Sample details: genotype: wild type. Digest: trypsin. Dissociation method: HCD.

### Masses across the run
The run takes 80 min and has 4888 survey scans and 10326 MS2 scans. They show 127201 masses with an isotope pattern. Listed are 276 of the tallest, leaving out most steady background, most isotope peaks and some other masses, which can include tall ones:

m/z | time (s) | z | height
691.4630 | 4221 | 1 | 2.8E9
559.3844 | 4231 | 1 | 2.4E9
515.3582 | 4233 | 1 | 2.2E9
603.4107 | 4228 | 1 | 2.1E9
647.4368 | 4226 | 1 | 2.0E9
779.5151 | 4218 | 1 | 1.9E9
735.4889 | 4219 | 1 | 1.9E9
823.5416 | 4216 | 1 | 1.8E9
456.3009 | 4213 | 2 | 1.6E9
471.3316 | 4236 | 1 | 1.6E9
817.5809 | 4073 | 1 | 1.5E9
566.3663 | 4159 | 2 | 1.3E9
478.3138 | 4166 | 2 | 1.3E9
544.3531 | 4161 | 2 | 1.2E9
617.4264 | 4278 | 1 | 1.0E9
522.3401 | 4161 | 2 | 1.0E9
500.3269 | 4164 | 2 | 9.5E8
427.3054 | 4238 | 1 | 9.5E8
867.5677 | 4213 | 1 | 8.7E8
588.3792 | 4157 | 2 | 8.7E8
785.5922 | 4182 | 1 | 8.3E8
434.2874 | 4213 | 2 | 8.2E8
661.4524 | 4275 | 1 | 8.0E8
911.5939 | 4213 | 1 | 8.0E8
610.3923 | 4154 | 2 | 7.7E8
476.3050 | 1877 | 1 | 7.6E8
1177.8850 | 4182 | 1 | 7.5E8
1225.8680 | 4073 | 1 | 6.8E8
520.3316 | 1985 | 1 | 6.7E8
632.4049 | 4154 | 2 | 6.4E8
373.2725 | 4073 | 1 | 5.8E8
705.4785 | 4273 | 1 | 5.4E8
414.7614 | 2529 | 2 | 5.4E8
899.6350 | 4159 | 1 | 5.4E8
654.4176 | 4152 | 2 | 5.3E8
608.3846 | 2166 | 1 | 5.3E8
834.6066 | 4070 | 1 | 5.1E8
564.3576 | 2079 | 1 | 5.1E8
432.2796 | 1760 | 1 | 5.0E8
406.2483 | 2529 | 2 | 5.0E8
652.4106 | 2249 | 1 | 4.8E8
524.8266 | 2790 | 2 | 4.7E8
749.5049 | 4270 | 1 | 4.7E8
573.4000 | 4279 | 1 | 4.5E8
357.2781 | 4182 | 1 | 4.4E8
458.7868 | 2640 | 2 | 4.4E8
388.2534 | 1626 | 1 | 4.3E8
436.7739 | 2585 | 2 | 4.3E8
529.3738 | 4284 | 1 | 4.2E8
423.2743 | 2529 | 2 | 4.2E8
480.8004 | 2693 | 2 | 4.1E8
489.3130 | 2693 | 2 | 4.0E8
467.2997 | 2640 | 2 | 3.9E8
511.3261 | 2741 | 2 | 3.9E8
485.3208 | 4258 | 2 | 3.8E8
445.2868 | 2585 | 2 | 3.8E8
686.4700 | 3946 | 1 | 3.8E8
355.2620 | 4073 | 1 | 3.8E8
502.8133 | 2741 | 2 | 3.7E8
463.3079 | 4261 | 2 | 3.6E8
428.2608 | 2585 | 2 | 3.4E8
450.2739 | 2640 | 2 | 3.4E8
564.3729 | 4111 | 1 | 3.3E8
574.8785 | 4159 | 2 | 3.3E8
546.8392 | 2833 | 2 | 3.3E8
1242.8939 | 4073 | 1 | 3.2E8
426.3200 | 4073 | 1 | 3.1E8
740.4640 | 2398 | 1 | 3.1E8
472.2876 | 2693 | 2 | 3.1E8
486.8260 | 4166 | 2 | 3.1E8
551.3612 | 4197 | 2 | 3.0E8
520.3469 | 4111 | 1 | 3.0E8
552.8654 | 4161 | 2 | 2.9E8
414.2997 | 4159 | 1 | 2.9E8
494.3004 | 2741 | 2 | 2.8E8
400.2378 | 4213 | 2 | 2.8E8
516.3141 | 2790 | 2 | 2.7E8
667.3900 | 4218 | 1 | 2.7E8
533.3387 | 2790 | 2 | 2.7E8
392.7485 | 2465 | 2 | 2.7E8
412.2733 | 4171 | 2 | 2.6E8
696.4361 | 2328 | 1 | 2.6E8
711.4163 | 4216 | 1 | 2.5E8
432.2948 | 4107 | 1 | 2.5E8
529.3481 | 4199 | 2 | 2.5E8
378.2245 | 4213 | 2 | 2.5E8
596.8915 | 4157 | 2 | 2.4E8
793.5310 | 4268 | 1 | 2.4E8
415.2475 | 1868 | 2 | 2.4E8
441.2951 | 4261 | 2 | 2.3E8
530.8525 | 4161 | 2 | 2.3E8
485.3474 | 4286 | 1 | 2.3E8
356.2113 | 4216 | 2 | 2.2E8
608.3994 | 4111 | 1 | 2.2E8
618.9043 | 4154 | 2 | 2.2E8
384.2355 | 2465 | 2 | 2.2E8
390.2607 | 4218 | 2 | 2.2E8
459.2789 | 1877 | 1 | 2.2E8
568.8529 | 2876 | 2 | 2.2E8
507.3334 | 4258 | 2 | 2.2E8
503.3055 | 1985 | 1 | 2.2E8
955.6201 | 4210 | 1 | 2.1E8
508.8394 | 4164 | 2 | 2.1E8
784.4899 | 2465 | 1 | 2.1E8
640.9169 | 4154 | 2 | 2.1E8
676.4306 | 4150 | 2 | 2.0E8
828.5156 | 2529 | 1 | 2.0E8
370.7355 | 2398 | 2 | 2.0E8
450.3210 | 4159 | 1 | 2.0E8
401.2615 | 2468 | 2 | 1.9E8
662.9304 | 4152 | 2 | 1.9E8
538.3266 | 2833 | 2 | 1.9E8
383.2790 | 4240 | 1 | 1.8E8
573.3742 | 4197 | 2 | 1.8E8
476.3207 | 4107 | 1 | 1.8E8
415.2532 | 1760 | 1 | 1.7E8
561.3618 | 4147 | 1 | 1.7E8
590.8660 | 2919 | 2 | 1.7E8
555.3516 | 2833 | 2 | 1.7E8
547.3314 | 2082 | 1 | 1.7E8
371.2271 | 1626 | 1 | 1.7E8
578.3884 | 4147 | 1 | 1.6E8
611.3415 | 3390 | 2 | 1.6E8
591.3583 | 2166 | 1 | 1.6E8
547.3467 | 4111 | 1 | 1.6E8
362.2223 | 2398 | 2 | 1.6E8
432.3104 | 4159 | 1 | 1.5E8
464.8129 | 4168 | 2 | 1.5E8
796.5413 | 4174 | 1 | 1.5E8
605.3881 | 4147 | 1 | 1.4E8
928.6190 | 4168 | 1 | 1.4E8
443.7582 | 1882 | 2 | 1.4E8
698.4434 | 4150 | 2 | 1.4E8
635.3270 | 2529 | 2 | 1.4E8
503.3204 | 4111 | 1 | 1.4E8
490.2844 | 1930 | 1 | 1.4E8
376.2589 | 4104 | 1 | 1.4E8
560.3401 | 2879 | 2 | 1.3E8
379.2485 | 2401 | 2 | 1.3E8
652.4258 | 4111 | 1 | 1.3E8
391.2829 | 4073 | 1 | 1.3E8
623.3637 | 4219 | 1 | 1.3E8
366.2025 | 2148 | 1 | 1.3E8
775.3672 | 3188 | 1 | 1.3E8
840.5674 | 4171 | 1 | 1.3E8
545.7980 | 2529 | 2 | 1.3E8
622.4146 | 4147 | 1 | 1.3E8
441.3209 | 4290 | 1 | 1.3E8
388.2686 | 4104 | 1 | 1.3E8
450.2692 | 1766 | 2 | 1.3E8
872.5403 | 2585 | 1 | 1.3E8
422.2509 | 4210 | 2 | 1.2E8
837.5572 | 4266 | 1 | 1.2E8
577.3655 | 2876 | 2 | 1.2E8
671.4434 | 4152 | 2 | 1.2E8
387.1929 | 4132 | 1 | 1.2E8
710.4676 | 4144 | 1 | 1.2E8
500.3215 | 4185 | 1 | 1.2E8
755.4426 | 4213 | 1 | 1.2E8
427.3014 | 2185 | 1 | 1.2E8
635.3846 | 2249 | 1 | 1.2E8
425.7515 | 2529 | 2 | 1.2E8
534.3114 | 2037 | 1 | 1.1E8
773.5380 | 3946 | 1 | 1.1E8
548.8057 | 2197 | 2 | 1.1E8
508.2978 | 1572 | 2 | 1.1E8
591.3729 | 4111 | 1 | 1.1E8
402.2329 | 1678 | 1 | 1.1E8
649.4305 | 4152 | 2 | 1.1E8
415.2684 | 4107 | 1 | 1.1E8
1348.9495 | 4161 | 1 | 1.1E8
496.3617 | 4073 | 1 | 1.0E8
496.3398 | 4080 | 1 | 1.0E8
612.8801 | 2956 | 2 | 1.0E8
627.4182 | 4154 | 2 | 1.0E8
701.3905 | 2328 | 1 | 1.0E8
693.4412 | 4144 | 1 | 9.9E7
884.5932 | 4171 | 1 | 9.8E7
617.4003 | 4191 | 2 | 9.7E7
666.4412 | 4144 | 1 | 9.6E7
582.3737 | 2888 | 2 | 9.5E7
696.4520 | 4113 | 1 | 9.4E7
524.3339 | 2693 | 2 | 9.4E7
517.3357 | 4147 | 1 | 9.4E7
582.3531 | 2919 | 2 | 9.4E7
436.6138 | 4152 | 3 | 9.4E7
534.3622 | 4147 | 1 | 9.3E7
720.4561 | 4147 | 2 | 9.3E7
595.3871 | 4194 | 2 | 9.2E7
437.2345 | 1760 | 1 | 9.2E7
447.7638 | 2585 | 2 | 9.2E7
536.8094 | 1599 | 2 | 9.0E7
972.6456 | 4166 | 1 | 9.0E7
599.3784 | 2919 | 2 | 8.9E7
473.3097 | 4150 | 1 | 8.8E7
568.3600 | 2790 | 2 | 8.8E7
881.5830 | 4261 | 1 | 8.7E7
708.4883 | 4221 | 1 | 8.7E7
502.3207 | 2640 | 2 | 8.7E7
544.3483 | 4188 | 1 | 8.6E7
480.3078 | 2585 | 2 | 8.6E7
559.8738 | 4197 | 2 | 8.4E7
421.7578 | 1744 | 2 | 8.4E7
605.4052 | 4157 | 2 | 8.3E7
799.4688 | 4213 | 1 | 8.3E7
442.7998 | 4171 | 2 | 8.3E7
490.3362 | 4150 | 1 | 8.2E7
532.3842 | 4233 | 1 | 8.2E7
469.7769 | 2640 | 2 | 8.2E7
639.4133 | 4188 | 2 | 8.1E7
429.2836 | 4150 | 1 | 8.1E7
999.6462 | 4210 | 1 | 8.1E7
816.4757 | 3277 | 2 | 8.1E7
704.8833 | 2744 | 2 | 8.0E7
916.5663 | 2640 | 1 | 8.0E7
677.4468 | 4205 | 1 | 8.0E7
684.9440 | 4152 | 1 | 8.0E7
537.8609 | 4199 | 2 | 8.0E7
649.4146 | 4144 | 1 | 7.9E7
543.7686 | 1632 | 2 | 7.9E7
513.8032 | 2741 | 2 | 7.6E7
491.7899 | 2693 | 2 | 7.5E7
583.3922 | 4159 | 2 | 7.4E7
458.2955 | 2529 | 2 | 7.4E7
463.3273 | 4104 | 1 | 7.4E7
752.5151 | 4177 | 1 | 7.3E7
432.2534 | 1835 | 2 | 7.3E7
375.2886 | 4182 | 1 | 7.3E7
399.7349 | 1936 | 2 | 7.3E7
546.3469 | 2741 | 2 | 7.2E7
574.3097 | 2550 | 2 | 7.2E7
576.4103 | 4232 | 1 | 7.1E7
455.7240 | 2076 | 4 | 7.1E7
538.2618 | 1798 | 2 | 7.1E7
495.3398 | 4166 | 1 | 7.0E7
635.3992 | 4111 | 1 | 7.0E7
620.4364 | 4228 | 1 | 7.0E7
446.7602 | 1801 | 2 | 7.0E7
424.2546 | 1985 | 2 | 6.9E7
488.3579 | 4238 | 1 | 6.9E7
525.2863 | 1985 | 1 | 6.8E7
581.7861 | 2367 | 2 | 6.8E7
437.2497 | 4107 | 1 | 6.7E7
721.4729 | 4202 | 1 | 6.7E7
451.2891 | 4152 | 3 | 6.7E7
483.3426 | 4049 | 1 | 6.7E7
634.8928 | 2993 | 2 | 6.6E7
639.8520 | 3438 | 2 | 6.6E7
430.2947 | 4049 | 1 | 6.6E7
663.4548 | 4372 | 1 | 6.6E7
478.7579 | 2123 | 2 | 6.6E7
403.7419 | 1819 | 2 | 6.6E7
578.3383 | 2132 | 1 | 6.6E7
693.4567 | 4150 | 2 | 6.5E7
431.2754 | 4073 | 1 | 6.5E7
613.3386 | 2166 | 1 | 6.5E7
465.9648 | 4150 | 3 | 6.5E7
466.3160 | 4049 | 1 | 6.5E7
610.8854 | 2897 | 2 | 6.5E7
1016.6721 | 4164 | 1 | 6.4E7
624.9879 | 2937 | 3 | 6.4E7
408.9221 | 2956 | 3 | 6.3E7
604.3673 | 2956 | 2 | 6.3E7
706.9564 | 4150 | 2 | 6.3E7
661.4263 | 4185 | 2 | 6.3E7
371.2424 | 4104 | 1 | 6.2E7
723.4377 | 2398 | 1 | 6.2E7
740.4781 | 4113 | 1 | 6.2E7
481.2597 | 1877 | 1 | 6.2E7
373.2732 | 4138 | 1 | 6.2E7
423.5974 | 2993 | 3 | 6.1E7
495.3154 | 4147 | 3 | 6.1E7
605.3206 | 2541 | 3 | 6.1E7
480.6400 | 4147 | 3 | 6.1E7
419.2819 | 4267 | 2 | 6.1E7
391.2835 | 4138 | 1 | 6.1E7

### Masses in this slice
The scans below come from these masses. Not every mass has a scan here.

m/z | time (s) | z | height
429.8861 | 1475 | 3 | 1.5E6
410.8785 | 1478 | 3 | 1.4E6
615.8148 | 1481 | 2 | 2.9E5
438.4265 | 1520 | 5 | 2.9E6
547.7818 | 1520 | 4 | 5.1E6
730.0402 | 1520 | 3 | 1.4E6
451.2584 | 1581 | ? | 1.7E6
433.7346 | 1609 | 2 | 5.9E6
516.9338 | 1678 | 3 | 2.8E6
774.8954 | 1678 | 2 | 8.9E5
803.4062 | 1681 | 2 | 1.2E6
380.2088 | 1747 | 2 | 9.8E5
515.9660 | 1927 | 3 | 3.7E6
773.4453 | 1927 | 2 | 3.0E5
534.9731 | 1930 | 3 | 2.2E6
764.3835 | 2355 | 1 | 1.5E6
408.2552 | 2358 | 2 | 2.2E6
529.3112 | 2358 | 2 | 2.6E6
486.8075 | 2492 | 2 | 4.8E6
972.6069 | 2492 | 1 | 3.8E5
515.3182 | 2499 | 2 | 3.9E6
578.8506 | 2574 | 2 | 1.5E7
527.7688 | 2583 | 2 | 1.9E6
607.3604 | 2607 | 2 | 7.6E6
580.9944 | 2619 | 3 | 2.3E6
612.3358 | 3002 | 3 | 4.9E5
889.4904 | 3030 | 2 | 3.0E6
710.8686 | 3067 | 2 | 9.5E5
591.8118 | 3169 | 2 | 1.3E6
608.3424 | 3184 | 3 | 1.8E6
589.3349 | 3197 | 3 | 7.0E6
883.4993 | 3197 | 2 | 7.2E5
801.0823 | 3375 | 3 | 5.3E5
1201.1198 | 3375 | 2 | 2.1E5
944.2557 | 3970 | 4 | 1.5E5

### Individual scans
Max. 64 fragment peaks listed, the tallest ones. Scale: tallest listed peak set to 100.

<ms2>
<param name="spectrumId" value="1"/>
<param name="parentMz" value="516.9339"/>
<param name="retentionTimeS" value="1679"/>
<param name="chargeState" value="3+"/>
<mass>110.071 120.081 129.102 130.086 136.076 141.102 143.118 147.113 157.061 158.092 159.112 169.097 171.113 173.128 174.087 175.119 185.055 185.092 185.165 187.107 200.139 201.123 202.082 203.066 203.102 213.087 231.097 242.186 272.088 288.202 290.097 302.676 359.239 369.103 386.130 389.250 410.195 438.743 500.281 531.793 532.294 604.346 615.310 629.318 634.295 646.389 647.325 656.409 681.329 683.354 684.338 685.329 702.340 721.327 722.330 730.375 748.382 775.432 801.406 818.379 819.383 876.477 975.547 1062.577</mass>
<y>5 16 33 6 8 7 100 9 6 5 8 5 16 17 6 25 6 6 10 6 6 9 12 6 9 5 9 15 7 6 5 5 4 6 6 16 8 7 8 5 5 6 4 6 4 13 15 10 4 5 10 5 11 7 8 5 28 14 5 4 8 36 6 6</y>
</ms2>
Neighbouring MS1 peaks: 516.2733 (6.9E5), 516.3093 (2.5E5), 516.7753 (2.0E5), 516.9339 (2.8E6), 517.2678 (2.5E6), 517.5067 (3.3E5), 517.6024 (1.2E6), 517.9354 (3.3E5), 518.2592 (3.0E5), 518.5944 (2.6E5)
Explained peaks:
  129.10 y1-H2O
  130.09 y1-NH3
  143.12 a2
  147.11 y1
  171.11 b2
  200.14 y3-NH3^2
  272.09 int(SDS-H2O)
  290.10 int(SDS)
  438.74 y7^2
  500.28 int(ETLR)
  531.79 y9^2
  532.29 y9^2 13C
  646.39 y5
  681.33 y12-NH3^2
  775.43 y6
  876.48 y7
  975.55 y8
  1062.58 y9
Best hit: GLNSDSVTEETLRK
Posterior probability: 99%
Other possibilities: none in contention

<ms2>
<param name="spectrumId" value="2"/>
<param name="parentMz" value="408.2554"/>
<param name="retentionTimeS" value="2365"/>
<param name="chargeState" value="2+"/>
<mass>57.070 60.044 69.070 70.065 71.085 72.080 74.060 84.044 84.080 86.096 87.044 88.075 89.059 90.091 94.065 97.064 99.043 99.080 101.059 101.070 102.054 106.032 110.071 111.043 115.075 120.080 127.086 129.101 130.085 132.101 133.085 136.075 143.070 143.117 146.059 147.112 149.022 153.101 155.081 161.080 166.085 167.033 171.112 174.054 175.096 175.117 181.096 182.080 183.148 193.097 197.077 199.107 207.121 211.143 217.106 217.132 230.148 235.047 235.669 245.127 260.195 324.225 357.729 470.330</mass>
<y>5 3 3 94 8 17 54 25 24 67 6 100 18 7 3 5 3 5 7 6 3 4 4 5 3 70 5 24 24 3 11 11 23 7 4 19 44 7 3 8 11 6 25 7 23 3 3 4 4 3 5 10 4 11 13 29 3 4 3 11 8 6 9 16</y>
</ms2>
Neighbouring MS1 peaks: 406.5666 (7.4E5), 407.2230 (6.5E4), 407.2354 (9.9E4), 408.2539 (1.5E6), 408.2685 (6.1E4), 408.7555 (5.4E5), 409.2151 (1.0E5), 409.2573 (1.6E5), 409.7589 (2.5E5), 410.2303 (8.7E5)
Explained peaks:
  70.07 immonium P
  74.06 a1
  84.08 immonium K-NH3
  86.10 immonium L/I
  120.08 immonium F
  129.10 y1-H2O
  130.09 y1-NH3
  147.11 y1
  171.11 a2
  181.10 b2-H2O
  183.15 int(PL-CO)
  199.11 b2
  211.14 int(PL)
  217.13 int(PF-CO)
  235.67 y4^2
  245.13 int(PF)
  260.20 y2
  324.23 int(PLL)
  357.73 y6^2
  470.33 y4
Best hit: TPFPLLK
Posterior probability: 65%
Other possibilities: something unlisted [35%]

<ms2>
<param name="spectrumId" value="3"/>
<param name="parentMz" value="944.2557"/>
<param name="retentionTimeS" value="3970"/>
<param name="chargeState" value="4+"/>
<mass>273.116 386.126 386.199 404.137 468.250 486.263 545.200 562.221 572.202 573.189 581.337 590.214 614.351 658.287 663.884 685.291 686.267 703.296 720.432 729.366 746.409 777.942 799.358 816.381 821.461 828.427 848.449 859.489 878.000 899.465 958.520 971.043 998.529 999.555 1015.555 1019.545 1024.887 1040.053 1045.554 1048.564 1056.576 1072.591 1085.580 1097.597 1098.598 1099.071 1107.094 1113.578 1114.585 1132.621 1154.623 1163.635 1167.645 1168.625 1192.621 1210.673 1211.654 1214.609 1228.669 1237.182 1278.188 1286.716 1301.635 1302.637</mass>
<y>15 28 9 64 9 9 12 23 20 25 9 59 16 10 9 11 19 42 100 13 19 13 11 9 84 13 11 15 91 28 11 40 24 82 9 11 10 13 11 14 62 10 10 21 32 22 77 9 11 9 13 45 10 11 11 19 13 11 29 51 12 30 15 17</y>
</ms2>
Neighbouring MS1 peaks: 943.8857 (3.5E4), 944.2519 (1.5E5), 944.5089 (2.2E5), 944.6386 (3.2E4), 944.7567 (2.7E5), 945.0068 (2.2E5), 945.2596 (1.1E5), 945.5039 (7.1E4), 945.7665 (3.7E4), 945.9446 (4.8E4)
Explained peaks:
  273.12 int(TNG)
  386.13 b4-H2O
  386.20 int(ITNG)
  404.14 b4
  562.22 a5
  572.20 b5-H2O
  590.21 b5
  614.35 y11^2
  663.88 y12^2
  685.29 b6-H2O
  703.30 b6
  720.43 y13^2
  729.37 y6-NH3
  777.94 y14^2
  816.38 b7
  821.46 y15^2
  828.43 y7-NH3
  878.00 y16^2
  899.47 y8-NH3
  971.04 y17^2
  998.53 y9-NH3
  999.56 y18^2
  1015.56 y9
  1056.58 y19^2
  1097.60 y10-NH3
  1107.09 y20^2
  1154.62 y21-H2O^2
  1163.64 y21^2
  1210.67 y11-NH3
  1228.67 y22-NH3^2
  1237.18 y22^2
  1278.19 y23-NH3^2
  1286.72 y23^2
  1301.64 b12
  1302.64 b12 13C
Best hit: (cam)-SGSDWILNGSKVFITNGWLSDLVIVVAVTNREAR
Posterior probability: 50%
Other possibilities: SGSD(cam)WILNGSKVFITNGWLSDLVIVVAVTNREAR [10%]; something unlisted [40%]

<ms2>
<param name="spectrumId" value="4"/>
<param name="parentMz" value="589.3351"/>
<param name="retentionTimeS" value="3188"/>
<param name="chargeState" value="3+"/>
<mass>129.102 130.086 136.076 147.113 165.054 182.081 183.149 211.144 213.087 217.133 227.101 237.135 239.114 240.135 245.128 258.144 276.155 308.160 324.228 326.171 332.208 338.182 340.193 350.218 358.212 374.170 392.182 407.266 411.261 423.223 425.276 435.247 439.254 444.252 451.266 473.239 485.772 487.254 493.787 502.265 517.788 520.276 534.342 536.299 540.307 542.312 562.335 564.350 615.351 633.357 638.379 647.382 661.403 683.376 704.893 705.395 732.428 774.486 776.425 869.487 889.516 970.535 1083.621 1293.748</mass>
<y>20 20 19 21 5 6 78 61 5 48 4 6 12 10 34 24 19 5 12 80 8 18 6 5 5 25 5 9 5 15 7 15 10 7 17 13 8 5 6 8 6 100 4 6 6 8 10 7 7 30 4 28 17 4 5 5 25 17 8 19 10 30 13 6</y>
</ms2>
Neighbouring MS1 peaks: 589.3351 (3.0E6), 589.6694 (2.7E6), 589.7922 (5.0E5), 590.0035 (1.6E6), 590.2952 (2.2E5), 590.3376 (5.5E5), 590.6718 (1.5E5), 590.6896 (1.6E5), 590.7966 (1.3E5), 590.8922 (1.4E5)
Explained peaks:
  129.10 y1-H2O
  130.09 y1-NH3
  147.11 y1
  183.15 int(PL-CO)
  211.14 int(PL)
  213.09 int(DP)
  217.13 a2
  237.14 int(HV)
  239.11 int(TH)
  245.13 b2
  258.14 y2-H2O
  276.16 y2
  324.23 int(PLI)
  326.17 int(PLD)
  338.18 int(THV)
  350.22 int(HVL)
  358.21 b3
  374.17 int(PFE)
  423.22 y3
  425.28 int(PLIT)
  435.25 y7^2
  439.25 int(LDPL)
  451.27 int(ITHV)
  473.24 b4
  485.77 y8^2
  487.25 int(LPFE)
  502.27 y4-H2O
  517.79 b9^2
  520.28 y4
  542.31 y9^2
  562.34 int(PLITH)
  615.35 y5-H2O
  633.36 y5
  638.38 y11-H2O^2
  647.38 y11^2
  661.40 int(PLITHV)
  683.38 b6
  704.89 y12^2
  705.40 y12^2 13C
  732.43 y6
  869.49 y7
  970.54 y8
  1083.62 y9
  1293.75 y11
Best hit: FPLDPLITHVLPFEK
Posterior probability: 99%
Other possibilities: none in contention

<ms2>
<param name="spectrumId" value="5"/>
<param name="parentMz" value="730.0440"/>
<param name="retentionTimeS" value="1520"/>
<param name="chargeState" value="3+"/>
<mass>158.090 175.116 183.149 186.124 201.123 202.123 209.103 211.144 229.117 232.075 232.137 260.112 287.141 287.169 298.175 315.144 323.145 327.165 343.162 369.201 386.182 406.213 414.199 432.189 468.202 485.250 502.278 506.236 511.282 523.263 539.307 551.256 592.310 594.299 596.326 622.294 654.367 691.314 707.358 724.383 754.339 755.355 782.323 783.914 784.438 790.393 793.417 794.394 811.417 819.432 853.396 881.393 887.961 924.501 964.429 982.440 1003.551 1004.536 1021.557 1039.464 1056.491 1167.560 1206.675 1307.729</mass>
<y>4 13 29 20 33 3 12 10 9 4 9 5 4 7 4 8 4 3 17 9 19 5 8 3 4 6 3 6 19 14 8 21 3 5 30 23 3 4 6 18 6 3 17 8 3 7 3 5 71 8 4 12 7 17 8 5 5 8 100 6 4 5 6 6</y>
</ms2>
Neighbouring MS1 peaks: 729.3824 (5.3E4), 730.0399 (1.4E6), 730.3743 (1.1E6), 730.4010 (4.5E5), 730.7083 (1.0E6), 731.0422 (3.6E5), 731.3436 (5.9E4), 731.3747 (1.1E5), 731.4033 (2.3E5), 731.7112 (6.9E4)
Explained peaks:
  158.09 y1-NH3
  175.12 y1
  183.15 int(PI-CO)
  186.12 int(GK)
  201.12 a2
  209.10 int(AH)
  211.14 int(PI)
  229.12 b2
  232.08 int(AC(cam))
  232.14 y2
  298.18 int(PIS)
  323.15 int(NAH)
  343.16 b3
  369.20 y3
  406.21 y8^2
  414.20 b4
  432.19 b8-H2O^2
  468.20 int(HAC(cam)V)
  502.28 y10-H2O^2
  511.28 y10^2
  523.26 a5
  539.31 y5
  551.26 b5
  594.30 a6
  596.33 y6
  622.29 b6
  654.37 y13^2
  707.36 y7-NH3
  724.38 y7
  782.32 b7
  783.91 y15^2
  793.42 y8-H2O
  794.39 y8-NH3
  811.42 y8
  819.43 y16^2
  853.40 a8
  881.39 b8
  887.96 y17^2
  924.50 y9
  964.43 b9-H2O
  982.44 b9
  1003.55 y10-H2O
  1004.54 y10-NH3
  1021.56 y10
  1039.46 b10
  1167.56 b11
  1206.68 y12
  1307.73 y13
Best hit: DINAHAC(cam)VTGKPISQGGIHGR
Posterior probability: 90%
Other possibilities: none in contention

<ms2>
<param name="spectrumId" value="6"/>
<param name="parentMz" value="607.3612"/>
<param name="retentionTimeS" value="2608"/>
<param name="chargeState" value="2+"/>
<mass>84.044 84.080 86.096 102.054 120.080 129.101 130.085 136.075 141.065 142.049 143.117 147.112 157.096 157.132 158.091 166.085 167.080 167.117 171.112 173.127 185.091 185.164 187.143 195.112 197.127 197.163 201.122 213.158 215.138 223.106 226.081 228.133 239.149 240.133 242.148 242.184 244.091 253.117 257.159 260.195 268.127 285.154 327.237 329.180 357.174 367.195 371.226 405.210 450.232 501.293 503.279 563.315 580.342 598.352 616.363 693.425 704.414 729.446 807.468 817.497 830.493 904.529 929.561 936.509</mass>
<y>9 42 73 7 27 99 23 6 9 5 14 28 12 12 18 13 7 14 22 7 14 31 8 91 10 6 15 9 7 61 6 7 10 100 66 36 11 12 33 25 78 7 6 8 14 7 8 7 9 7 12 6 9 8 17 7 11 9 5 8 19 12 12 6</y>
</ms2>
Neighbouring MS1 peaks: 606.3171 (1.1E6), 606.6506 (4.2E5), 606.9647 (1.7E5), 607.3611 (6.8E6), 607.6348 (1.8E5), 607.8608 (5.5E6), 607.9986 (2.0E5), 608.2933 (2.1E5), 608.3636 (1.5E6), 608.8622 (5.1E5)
Explained peaks:
  84.04 immonium E-H2O
  84.08 immonium K-NH3
  86.10 immonium L/I
  102.05 immonium E
  129.10 y1-H2O
  130.09 y1-NH3
  147.11 y1
  158.09 a1
  242.18 y2-H2O
  257.16 a2
  260.20 y2
  268.13 b2-NH3
  285.15 b2
  357.17 int(LNE)
  367.20 b3-NH3
  371.23 y3-H2O
  503.28 y4
  580.34 b5-H2O
  598.35 b5
  616.36 y5
  693.43 b6-H2O
  729.45 y6
  807.47 b7-H2O
  830.49 y7
  929.56 y8
  936.51 b8-H2O
Best hit: (cam)-QVVTLLNELK
Posterior probability: 45%
Other possibilities: something unlisted [55%]

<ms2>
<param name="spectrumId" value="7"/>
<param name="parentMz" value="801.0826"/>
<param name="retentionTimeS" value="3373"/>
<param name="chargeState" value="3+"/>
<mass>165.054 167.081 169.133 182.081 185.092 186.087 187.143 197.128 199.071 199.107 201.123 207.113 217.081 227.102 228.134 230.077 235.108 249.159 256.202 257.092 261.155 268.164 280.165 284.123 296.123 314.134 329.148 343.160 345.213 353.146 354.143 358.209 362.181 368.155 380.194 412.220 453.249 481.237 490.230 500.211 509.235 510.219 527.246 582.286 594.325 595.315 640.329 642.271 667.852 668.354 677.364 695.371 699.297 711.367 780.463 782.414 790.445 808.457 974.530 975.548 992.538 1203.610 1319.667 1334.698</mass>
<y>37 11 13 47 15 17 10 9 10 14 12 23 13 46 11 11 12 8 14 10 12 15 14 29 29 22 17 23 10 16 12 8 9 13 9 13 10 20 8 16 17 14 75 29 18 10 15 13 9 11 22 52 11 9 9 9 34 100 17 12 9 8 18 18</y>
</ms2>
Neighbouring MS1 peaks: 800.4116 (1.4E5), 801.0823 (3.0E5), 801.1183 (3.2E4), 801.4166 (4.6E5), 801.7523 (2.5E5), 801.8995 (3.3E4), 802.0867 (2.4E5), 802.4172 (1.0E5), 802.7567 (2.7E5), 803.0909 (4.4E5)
Explained peaks:
  182.08 y1
  187.14 a2
  197.13 b2-H2O
  268.16 int(IGP)
  284.12 int(GPE)
  296.12 int(PES-H2O)
  314.13 int(PES)
  329.15 y2
  343.16 int(IND)
  362.18 int(HEL-H2O)
  368.16 int(THE)
  380.19 int(HEL)
  412.22 int(PSIN)
  453.25 b4
  481.24 int(ITHE)
  527.25 int(PSIND)
  582.29 b5
  640.33 int(PSINDI)
  642.27 y5
  667.85 b12^2
  668.35 b12^2 13C
  677.36 b6-H2O
  695.37 b6
  699.30 y6
  780.46 a7
  790.45 b7-H2O
  808.46 b7
  974.53 b9-H2O
  992.54 b9
  1334.70 b12
Best hit: TITHELLPSINDIAAIGPESFY
Posterior probability: 90%
Other possibilities: none in contention

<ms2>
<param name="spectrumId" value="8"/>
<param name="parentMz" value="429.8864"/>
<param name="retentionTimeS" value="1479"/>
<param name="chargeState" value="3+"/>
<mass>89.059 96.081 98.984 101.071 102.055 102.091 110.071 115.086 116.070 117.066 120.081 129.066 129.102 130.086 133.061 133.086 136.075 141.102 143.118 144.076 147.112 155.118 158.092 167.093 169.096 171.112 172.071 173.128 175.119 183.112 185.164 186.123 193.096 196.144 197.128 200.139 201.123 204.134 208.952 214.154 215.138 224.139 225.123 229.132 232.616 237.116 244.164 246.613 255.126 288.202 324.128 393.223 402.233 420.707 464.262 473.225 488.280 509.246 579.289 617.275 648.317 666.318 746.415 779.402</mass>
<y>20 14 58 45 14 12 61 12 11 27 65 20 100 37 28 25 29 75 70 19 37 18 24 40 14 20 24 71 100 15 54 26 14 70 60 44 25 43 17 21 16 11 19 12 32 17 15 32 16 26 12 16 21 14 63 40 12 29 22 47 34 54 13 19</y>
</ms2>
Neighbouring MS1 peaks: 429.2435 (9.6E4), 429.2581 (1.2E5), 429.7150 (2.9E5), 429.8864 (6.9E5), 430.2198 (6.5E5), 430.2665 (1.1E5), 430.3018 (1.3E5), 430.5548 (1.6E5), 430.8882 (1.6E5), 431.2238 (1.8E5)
Explained peaks:
  102.06 immonium E
  110.07 immonium H
  120.08 immonium F
  158.09 y1-NH3
  169.10 b2-NH3
  175.12 y1
  186.12 b2
  246.61 b4-NH3^2
  255.13 b4^2
  393.22 y3
  464.26 y4
  509.25 b4
  579.29 y5
  666.32 y6
  779.40 y7
Best hit: KGEH(cam)LSDAFAR
Posterior probability: 45%
Other possibilities: (cam)-KGEHLSDAFAR [20%]; KGE(cam)HLSDAFAR [5%]; something unlisted [30%]

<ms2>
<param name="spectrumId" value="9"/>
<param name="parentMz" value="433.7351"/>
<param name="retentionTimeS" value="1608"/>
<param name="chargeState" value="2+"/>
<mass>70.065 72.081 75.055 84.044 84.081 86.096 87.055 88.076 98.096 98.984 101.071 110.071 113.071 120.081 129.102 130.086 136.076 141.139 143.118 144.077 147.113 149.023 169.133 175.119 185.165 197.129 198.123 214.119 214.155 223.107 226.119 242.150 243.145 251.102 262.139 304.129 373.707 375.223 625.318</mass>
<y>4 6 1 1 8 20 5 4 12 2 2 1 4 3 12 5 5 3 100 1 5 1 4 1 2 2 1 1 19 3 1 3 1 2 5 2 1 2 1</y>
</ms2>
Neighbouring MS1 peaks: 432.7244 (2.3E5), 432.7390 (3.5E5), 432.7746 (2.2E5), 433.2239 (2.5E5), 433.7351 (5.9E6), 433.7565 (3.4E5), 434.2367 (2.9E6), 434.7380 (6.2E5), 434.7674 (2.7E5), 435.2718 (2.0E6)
Explained peaks:
  84.08 immonium K-NH3
  86.10 immonium L/I
  129.10 y1-H2O
  130.09 y1-NH3
  136.08 immonium Y
  143.12 a1
  147.11 y1
  214.16 a2
  223.11 int(SY-CO)
  242.15 b2
  251.10 int(SY)
  262.14 y2
  375.22 y3
  625.32 y5
Best hit: (cam)-LASYLDK
Posterior probability: 50%
Other possibilities: something unlisted [50%]

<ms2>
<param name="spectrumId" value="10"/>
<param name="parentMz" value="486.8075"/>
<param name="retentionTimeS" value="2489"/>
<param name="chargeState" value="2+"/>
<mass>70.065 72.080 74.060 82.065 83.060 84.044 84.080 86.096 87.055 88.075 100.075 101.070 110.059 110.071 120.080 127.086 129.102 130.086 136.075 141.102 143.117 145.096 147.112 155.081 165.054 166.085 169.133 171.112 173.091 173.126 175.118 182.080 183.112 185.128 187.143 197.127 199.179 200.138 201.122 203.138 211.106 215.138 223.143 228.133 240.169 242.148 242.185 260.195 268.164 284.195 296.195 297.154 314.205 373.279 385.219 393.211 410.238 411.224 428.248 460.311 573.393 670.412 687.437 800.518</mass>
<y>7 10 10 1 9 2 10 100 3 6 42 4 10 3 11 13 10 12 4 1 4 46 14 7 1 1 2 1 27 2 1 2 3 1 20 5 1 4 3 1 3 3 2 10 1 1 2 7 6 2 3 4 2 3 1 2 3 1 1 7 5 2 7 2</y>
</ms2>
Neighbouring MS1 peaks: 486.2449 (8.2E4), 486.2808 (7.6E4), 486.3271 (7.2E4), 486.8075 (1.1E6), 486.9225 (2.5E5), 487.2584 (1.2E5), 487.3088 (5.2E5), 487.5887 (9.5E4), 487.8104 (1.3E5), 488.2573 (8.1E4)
Explained peaks:
  74.06 immonium T
  84.08 immonium K-NH3
  86.10 immonium L/I
  87.06 immonium N
  129.10 y1-H2O
  130.09 y1-NH3
  145.10 a2
  147.11 y1
  155.08 b2-H2O
  173.09 b2
  173.13 int(LS-CO)
  183.11 int(LS-H2O)
  187.14 int(TL-CO)
  197.13 int(TL-H2O)
  200.14 int(LN-CO)
  201.12 int(LS)
  215.14 int(TL)
  228.13 int(LN)
  242.19 y2-H2O
  260.20 y2
  268.16 b3-H2O
  296.20 int(LSL-H2O)
  314.21 int(LSL)
  373.28 y3
  428.25 int(LNLS)
  460.31 y4
  573.39 y5
  670.41 y6-NH3
  687.44 y6
  800.52 y7
Best hit: ATLNLSLLK
Posterior probability: 99%
Other possibilities: none in contention

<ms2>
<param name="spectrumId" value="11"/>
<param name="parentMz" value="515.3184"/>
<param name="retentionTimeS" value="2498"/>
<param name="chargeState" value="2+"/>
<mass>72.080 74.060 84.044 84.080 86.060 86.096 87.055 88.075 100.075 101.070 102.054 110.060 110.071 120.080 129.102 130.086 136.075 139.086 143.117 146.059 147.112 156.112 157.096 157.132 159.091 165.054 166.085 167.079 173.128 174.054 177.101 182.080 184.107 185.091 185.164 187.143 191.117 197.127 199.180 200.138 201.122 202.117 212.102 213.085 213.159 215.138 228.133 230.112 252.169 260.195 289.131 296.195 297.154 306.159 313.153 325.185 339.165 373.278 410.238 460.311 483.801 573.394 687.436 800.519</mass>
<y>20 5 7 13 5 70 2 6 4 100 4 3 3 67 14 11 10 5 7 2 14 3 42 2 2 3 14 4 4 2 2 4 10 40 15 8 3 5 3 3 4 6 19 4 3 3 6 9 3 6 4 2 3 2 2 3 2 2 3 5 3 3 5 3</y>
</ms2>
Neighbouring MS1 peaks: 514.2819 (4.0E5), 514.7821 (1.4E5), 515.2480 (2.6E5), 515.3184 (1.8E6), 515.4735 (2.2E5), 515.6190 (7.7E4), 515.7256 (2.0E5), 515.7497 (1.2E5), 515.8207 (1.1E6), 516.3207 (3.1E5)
Relative to scan 10, the neutral mass is about 57.02 Da heavier. Recurring here: scan 10's y1, y2, y3, y4, y5, y6 and y7. Shifted by that mass: that scan's b2 to 230.11.
Explained peaks:
  74.06 immonium T
  84.08 immonium K-NH3
  86.10 immonium L/I
  87.06 immonium N
  101.07 a1
  129.10 y1-H2O
  130.09 y1-NH3
  147.11 y1
  202.12 a2
  212.10 b2-H2O
  230.11 b2
  260.20 y2
  325.19 b3-H2O
  373.28 y3
  460.31 y4
  573.39 y5
  687.44 y6
  800.52 y7
Best hit: (cam)-ATLNLSLLK
Posterior probability: 70%
Other possibilities: something unlisted [30%]

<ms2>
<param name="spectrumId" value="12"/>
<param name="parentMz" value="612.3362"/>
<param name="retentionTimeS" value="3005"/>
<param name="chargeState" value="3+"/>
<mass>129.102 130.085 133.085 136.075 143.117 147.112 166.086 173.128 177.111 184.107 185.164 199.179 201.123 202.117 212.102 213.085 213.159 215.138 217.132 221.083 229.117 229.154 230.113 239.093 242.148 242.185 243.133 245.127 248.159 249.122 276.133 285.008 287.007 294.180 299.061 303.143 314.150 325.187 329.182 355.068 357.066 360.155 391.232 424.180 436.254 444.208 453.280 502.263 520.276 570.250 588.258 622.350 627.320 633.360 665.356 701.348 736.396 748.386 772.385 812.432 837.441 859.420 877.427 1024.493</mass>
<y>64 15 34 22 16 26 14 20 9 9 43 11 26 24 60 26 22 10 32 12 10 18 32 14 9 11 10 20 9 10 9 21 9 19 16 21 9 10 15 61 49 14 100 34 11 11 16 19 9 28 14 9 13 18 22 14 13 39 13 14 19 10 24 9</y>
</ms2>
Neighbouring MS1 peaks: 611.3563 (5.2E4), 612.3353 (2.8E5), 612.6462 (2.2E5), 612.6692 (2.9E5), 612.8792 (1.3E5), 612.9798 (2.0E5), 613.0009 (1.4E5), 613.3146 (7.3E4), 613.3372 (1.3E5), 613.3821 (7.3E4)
Explained peaks:
  129.10 y1-H2O
  130.09 y1-NH3
  147.11 y1
  202.12 a2
  212.10 b2-H2O
  230.11 b2
  242.15 int(GIA)
  248.16 y2
  329.18 b3
  444.21 b4
  570.25 b6-H2O
  588.26 b6
  622.35 y5
  701.35 b7
  736.40 y6
  772.39 b8
  837.44 y7
Best hit: (cam)-TAVDSGIALLTNFQVTK
Posterior probability: 75%
Other possibilities: something unlisted [25%]

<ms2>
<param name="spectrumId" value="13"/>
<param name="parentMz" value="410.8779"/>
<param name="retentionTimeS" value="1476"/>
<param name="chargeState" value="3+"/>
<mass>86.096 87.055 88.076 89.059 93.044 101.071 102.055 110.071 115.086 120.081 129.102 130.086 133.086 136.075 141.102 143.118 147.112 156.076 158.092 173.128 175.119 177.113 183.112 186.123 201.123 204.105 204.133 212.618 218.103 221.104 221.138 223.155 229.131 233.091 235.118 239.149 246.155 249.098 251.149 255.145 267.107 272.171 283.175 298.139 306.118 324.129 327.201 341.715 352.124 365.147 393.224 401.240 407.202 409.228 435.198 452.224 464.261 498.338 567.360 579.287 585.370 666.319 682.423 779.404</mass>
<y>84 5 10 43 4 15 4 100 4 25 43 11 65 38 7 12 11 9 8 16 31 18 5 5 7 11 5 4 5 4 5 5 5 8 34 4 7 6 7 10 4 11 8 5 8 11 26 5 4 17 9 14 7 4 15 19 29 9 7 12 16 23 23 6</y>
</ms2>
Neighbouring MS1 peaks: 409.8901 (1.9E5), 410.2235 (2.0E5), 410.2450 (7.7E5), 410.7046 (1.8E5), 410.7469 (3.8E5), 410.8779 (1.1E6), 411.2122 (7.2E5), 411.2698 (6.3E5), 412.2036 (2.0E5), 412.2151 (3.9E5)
Explained peaks:
  86.10 immonium L/I
  102.06 immonium E
  110.07 immonium H
  120.08 immonium F
  158.09 y1-NH3
  175.12 y1
  186.12 b2
  218.10 b4-NH3^2
  229.13 y2-NH3
  246.16 y2
  298.14 b3-NH3
  306.12 int(GEH-H2O)
  324.13 int(GEH)
  393.22 y3
  435.20 b4-NH3
  452.22 b4
  464.26 y4
  579.29 y5
  666.32 y6
  779.40 y7
Best hit: KGEHLSDAFAR
Posterior probability: 99%
Other possibilities: none in contention

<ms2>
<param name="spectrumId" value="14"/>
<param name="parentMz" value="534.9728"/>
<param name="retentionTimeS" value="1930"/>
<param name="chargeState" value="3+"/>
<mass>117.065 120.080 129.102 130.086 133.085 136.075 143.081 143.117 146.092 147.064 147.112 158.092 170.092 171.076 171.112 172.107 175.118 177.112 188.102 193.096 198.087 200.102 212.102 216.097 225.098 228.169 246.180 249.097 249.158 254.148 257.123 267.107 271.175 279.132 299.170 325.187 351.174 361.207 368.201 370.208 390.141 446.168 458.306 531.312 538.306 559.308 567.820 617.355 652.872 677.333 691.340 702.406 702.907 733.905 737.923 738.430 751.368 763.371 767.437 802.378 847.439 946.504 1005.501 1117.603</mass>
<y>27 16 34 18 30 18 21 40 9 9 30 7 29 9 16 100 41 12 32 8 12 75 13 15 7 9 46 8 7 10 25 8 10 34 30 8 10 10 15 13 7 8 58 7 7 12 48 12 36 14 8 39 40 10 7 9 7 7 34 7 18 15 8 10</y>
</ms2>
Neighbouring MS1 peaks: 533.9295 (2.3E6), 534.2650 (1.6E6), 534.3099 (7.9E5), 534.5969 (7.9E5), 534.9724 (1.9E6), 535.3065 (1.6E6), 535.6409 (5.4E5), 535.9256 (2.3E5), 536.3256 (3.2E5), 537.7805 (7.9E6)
Explained peaks:
  143.12 int(AV-CO)
  158.09 y1-NH3
  171.11 int(AV)
  172.11 a2
  175.12 y1
  200.10 b2
  212.10 int(PN)
  271.18 a3
  299.17 b3
  368.20 int(PNR)
  370.21 b4
  458.31 y4
  559.31 y10-NH3^2
  567.82 y10^2
  617.36 y11^2
  652.87 y12^2
  677.33 int(PNRPPD)
  702.41 y13^2
  702.91 y13^2 13C
  737.92 y14^2
  738.43 y14^2 13C
  767.44 y7
  1117.60 y10-NH3
Best hit: (cam)-AAVAVPNRPPDAVLR
Posterior probability: 80%
Other possibilities: something unlisted [20%]

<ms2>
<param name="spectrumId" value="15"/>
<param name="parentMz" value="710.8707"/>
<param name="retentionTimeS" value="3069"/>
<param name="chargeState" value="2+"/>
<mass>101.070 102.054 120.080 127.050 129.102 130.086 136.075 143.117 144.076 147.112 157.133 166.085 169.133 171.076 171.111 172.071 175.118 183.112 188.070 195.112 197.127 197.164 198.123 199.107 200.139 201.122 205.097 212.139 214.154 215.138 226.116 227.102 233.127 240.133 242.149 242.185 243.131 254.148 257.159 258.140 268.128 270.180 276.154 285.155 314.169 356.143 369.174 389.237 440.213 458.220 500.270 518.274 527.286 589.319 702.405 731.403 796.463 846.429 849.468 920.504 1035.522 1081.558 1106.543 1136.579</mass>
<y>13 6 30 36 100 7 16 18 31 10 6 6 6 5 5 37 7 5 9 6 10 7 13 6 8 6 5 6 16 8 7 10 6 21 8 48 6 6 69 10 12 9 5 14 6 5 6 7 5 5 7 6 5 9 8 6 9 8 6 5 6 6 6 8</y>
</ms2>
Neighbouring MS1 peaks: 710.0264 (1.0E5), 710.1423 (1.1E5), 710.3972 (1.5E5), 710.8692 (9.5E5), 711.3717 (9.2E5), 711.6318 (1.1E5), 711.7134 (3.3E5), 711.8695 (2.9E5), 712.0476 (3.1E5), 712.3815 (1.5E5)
Explained peaks:
  102.05 immonium E
  120.08 immonium F
  129.10 y1-H2O
  130.09 y1-NH3
  144.08 a1
  147.11 y1
  172.07 b1
  257.16 a2
  258.14 y2-H2O
  268.13 b2-NH3
  276.15 y2
  285.16 b2
  314.17 int(LAE)
  369.17 b3-NH3
  389.24 y3
  500.27 y4-H2O
  518.27 y4
  589.32 y5
  702.41 y6
  849.47 y7
  920.50 y8
  1035.52 y9
  1136.58 y10
Best hit: (cam)-NLTDAFLAEIEK
Posterior probability: 85%
Other possibilities: something unlisted [15%]

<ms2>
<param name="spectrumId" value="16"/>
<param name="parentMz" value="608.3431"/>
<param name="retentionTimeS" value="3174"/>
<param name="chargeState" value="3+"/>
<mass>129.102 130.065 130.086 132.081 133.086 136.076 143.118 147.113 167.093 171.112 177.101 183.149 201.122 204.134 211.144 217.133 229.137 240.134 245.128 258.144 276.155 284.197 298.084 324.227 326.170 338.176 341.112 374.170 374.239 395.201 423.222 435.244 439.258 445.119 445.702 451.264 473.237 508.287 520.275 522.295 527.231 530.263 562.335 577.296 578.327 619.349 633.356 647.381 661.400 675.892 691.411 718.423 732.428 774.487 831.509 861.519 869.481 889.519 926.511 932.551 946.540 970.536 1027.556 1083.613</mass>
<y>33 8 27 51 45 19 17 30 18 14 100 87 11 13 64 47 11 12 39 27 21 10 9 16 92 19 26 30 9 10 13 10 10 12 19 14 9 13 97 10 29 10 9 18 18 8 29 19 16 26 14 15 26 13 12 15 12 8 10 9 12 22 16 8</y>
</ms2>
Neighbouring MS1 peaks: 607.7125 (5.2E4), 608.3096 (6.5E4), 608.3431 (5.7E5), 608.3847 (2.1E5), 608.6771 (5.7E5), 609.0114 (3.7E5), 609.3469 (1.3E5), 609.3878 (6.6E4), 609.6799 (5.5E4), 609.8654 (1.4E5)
Explained peaks:
  129.10 y1-H2O
  130.09 y1-NH3
  147.11 y1
  217.13 a2
  245.13 b2
  258.14 y2-H2O
  276.16 y2
  324.23 int(PLI)
  374.17 int(PFE)
  423.22 y3
  435.24 y7^2
  451.26 int(ITHV)
  520.28 y4
  530.26 b4
  562.34 int(PLITH)
  633.36 y5
  647.38 y11^2
  661.40 int(PLITHV)
  732.43 y6
  869.48 y7
  970.54 y8
  1083.61 y9
Best hit: FPLD(cam)PLITHVLPFEK
Posterior probability: 35%
Other possibilities: (cam)-FPLDPLITHVLPFEK [30%]; FPLDPLITH(cam)VLPFEK [5%]; something unlisted [30%]

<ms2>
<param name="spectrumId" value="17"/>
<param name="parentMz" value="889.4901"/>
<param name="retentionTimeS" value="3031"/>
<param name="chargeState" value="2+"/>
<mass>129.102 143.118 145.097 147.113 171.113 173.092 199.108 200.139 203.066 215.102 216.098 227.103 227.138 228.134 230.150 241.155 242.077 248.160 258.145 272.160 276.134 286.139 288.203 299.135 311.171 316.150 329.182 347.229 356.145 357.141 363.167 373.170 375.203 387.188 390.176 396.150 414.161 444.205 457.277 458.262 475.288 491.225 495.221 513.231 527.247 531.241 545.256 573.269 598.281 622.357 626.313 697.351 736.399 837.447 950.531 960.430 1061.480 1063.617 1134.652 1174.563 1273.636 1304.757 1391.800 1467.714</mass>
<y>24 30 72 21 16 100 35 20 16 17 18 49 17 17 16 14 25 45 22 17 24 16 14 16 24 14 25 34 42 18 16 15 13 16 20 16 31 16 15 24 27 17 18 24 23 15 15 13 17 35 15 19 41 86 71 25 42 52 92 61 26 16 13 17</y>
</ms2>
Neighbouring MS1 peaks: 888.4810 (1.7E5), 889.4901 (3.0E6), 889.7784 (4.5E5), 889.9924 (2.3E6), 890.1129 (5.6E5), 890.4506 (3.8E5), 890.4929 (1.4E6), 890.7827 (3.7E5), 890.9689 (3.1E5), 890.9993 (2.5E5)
Explained peaks:
  129.10 y1-H2O
  143.12 int(AV-CO)
  145.10 a2
  147.11 y1
  171.11 int(AV)
  173.09 b2
  200.14 int(QV-CO)
  203.07 int(DS)
  215.10 int(VD)
  216.10 int(TN)
  228.13 int(QV)
  230.15 y2-H2O
  248.16 y2
  258.15 int(SGI)
  272.16 b3
  276.13 int(FQ)
  286.14 int(AVD)
  311.17 int(LTN-H2O)
  329.18 int(LTN)
  347.23 y3
  363.17 int(TNF)
  373.17 int(AVDS)
  375.20 int(FQV)
  387.19 b4
  390.18 int(NFQ)
  457.28 y4-H2O
  458.26 y4-NH3
  475.29 y4
  491.23 int(TNFQ)
  513.23 b6-H2O
  531.24 b6
  622.36 y5
  626.31 b7-H2O
  697.35 b8-H2O
  736.40 y6
  837.45 y7
  950.53 y8
  1063.62 y9
  1134.65 y10
  1304.76 y12
  1391.80 y13
Best hit: TAVDSGIALLTNFQVTK
Posterior probability: 99%
Other possibilities: none in contention

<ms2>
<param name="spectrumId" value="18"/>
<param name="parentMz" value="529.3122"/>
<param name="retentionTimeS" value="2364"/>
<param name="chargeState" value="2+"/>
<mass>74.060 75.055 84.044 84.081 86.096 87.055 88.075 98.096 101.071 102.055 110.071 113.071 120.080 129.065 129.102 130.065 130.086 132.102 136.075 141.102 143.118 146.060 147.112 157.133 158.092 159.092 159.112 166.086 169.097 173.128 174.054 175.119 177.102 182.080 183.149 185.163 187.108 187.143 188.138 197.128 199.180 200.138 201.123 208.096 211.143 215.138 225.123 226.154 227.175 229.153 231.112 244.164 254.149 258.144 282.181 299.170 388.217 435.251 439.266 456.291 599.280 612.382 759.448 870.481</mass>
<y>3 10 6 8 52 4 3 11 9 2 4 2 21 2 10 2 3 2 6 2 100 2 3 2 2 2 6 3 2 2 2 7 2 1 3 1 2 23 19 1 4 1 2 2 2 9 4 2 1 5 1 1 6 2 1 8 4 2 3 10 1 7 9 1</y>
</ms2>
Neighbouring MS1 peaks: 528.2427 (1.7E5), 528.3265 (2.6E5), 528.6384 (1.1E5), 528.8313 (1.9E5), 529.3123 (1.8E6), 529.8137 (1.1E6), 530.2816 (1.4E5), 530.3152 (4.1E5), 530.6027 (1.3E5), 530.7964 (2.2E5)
Explained peaks:
  84.04 immonium Q-NH3
  86.10 immonium L/I
  101.07 immonium Q
  120.08 immonium F
  143.12 a1
  158.09 y1-NH3
  175.12 y1
  183.15 int(PL-CO)
  197.13 int(VP)
  211.14 int(PL)
  254.15 int(GVP)
  282.18 int(PLA)
  299.17 b2
  439.27 y4-NH3
  456.29 y4
  612.38 y6
  759.45 y7
  870.48 y8-NH3
Best hit: (cam)-IQFGVPLAR
Posterior probability: 55%
Other possibilities: something unlisted [45%]

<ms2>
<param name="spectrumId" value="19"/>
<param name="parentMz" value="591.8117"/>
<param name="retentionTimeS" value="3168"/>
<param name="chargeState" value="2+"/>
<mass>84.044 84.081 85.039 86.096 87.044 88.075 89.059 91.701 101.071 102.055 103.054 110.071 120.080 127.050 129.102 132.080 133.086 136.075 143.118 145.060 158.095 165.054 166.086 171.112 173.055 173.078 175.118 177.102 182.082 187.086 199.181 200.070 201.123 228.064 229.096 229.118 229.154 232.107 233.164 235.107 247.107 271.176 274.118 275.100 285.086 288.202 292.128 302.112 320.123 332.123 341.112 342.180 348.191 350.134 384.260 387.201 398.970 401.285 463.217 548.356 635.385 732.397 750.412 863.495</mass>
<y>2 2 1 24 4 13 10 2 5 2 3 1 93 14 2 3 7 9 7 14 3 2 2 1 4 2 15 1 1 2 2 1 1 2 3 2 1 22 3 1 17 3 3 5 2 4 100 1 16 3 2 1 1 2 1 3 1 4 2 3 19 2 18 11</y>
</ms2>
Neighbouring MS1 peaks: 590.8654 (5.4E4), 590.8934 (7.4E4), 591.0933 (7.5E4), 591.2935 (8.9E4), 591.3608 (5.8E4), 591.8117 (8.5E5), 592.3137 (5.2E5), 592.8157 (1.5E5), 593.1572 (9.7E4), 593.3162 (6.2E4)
Explained peaks:
  86.10 immonium L/I
  120.08 immonium F
  145.06 a1
  173.06 b1
  175.12 y1
  201.12 int(ID-CO)
  229.12 int(ID)
  235.11 int(SF)
  271.18 y2-NH3
  288.20 y2
  292.13 a2
  302.11 b2-H2O
  320.12 b2
  332.12 int(DSF-H2O)
  348.19 int(SFL)
  350.13 int(DSF)
  384.26 y3-NH3
  401.29 y3
  463.22 int(FIDS)
  548.36 y4
  635.39 y5
  732.40 y6-H2O
  750.41 y6
  863.50 y7
Best hit: (cam)-DFIDSFLIR
Posterior probability: 85%
Other possibilities: something unlisted [15%]

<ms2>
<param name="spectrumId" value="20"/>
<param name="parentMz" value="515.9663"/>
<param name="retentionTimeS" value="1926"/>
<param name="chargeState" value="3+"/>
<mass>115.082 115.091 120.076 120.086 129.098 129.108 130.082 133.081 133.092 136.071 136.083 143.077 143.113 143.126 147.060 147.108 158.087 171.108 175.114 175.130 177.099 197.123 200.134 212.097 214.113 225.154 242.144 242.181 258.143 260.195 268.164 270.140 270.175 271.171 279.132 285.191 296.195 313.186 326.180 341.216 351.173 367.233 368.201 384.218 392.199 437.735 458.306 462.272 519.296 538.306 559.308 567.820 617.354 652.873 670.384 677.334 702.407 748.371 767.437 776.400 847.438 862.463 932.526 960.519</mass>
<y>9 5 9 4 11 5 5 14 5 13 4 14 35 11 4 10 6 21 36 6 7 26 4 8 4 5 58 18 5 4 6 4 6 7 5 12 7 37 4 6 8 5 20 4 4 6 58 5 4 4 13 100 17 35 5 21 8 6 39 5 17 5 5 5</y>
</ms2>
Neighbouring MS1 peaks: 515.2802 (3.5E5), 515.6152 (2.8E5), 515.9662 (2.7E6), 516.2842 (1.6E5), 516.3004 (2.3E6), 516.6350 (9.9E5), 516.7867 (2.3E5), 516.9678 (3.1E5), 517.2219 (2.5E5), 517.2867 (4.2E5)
Explained peaks:
  268.16 int(AVP)
  285.19 a4
  313.19 b4
  341.22 int(AVAV)
  367.23 int(VAVP)
  368.20 int(PNR)
  384.22 y7^2
  458.31 y4
  462.27 y8^2
  519.30 y9^2
  559.31 y10-NH3^2
  567.82 y10^2
  617.35 y11^2
  652.87 y12^2
  670.38 y6
  677.33 int(PNRPPD)
  702.41 y13^2
  767.44 y7
Best hit: AAVAVPNRPPDAVLR
Posterior probability: 99%
Other possibilities: none in contention

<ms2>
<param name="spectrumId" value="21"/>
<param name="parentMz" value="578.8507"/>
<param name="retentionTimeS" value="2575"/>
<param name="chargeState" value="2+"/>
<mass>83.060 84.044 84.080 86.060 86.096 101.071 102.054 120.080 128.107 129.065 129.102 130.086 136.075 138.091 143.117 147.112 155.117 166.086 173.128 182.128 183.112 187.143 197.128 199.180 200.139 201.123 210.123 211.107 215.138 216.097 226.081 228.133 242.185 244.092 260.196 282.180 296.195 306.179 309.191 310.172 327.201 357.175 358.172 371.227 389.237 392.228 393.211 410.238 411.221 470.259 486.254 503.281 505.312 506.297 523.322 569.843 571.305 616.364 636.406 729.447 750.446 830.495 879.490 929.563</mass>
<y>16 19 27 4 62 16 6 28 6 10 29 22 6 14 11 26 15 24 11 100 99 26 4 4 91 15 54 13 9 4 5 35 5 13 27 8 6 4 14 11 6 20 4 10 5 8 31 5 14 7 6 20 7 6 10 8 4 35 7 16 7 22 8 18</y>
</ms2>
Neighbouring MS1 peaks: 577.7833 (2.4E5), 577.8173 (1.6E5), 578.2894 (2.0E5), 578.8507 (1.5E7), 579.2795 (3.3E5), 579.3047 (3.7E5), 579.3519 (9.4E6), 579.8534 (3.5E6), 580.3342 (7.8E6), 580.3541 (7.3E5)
Explained peaks:
  84.04 immonium E-H2O
  84.08 immonium K-NH3
  86.10 immonium L/I
  101.07 a1
  102.05 immonium E
  129.10 y1-H2O
  130.09 y1-NH3
  147.11 y1
  173.13 int(VT-CO)
  183.11 int(VT-H2O)
  187.14 int(TL-CO)
  197.13 int(TL-H2O)
  200.14 a2
  201.12 int(VT)
  210.12 b2-H2O
  211.11 b2-NH3
  215.14 int(TL)
  216.10 int(NE-CO)
  226.08 int(NE-H2O)
  228.13 b2
  242.19 y2-H2O
  244.09 int(NE)
  260.20 y2
  309.19 b3-H2O
  310.17 b3-NH3
  327.20 b3
  357.18 int(LNE)
  371.23 y3-H2O
  389.24 y3
  410.24 b4-H2O
  411.22 b4-NH3
  470.26 int(LLNE)
  486.25 y4-NH3
  503.28 y4
  523.32 b5-H2O
  569.84 prec-H2O^2
  616.36 y5
  636.41 b6-H2O
  729.45 y6
  750.45 b7-H2O
  830.50 y7
  879.49 b8-H2O
  929.56 y8
Best hit: QVVTLLNELK
Posterior probability: 99%
Other possibilities: none in contention

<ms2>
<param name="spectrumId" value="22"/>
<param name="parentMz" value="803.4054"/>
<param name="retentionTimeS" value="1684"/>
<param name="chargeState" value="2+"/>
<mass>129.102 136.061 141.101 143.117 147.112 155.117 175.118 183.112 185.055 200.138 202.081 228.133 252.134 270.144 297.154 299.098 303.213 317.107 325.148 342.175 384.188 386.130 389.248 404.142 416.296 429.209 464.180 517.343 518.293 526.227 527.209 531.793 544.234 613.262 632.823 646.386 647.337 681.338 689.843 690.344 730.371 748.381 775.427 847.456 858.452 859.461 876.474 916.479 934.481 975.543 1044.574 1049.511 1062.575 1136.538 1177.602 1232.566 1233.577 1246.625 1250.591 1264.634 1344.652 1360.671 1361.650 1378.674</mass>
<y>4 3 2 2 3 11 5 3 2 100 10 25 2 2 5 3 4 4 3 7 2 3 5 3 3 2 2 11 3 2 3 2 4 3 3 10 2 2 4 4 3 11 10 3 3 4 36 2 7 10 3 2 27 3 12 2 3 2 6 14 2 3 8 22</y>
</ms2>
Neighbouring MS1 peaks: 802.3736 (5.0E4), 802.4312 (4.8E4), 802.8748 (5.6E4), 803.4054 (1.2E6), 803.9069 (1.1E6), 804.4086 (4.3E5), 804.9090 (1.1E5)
Compared with scan 1, this peptide measures about 57.02 Da heavier. Shared peaks include scan 1's y1, y5, y6, y7, y8, y9 and y9^2. Moved by the same mass: scan 1's b2 to 228.13.
Explained peaks:
  129.10 y1-H2O
  147.11 y1
  200.14 a2
  202.08 int(NS)
  228.13 b2
  299.10 int(NSD-H2O)
  303.21 y2
  317.11 int(NSD)
  325.15 b3-NH3
  342.18 b3
  404.14 int(NSDS)
  416.30 y3
  429.21 b4
  517.34 y4
  526.23 b5-H2O
  527.21 b5-NH3
  531.79 y9^2
  544.23 b5
  632.82 y11^2
  646.39 y5
  689.84 y12^2
  690.34 y12^2 13C
  775.43 y6
  876.47 y7
  975.54 y8
  1062.58 y9
  1177.60 y10
  1246.63 y11-H2O
  1264.63 y11
  1360.67 y12-H2O
  1361.65 y12-NH3
  1378.67 y12
Best hit: (cam)-GLNSDSVTEETLRK
Posterior probability: 55%
Other possibilities: something unlisted [45%]

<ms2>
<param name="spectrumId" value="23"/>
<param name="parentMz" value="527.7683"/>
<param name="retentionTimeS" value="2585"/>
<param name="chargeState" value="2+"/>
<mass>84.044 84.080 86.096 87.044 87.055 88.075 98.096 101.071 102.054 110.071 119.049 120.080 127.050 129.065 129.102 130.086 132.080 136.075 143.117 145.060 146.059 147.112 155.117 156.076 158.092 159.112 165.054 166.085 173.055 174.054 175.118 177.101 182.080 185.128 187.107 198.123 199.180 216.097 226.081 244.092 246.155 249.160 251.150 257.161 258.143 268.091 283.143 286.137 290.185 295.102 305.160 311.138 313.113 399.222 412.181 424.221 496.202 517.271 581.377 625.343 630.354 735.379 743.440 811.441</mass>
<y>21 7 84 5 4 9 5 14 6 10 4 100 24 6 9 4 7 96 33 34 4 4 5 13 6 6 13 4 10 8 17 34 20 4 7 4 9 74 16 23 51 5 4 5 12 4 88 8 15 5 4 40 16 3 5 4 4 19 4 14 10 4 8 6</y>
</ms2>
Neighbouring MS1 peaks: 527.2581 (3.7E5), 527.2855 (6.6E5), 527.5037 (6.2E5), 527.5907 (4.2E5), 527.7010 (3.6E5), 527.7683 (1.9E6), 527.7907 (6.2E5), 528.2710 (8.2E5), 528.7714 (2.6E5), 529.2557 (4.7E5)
Explained peaks:
  120.08 immonium F
  145.06 a1
  158.09 y1-NH3
  173.06 b1
  175.12 y1
  216.10 a2
  226.08 b2-H2O
  244.09 b2
  258.14 int(ASV)
  305.16 y2-NH3
  313.11 b3-H2O
  412.18 b4-H2O
  625.34 y5
  811.44 y7
Best hit: (cam)-DASVVGFFR
Posterior probability: 45%
Other possibilities: something unlisted [55%]

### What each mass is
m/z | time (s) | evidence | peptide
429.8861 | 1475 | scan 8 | KGEH(cam)LSDAFAR (only a guess)
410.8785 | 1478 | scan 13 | KGEHLSDAFAR
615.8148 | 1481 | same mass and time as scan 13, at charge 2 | KGEHLSDAFAR
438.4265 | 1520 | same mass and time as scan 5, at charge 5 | DINAHAC(cam)VTGKPISQGGIHGR
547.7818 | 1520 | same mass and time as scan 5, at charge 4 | DINAHAC(cam)VTGKPISQGGIHGR
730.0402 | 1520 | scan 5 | DINAHAC(cam)VTGKPISQGGIHGR
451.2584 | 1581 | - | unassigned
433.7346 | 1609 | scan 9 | (cam)-LASYLDK (uncertain)
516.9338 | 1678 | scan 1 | GLNSDSVTEETLRK
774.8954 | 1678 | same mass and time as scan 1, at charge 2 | GLNSDSVTEETLRK
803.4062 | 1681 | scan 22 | (cam)-GLNSDSVTEETLRK (uncertain)
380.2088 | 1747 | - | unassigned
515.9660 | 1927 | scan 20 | AAVAVPNRPPDAVLR
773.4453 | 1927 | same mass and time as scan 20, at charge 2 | AAVAVPNRPPDAVLR
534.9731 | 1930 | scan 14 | (cam)-AAVAVPNRPPDAVLR (uncertain)
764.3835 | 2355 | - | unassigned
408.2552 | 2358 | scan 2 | TPFPLLK (uncertain)
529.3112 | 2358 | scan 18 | (cam)-IQFGVPLAR (uncertain)
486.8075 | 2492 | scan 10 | ATLNLSLLK
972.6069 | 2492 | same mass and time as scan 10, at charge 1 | ATLNLSLLK
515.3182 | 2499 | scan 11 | (cam)-ATLNLSLLK (uncertain)
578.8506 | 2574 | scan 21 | QVVTLLNELK
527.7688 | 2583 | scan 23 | (cam)-DASVVGFFR (only a guess)
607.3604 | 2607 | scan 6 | (cam)-QVVTLLNELK (only a guess)
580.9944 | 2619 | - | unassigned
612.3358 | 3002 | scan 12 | (cam)-TAVDSGIALLTNFQVTK (uncertain)
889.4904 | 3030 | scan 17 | TAVDSGIALLTNFQVTK
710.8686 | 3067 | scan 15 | (cam)-NLTDAFLAEIEK
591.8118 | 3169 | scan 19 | (cam)-DFIDSFLIR
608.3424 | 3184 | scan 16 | FPLD(cam)PLITHVLPFEK (only a guess)
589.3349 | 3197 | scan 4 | FPLDPLITHVLPFEK
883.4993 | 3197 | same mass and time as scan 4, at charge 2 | FPLDPLITHVLPFEK
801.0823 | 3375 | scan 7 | TITHELLPSINDIAAIGPESFY
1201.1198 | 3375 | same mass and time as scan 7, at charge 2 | TITHELLPSINDIAAIGPESFY
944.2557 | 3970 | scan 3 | (cam)-SGSDWILNGSKVFITNGWLSDLVIVVAVTNREAR (uncertain)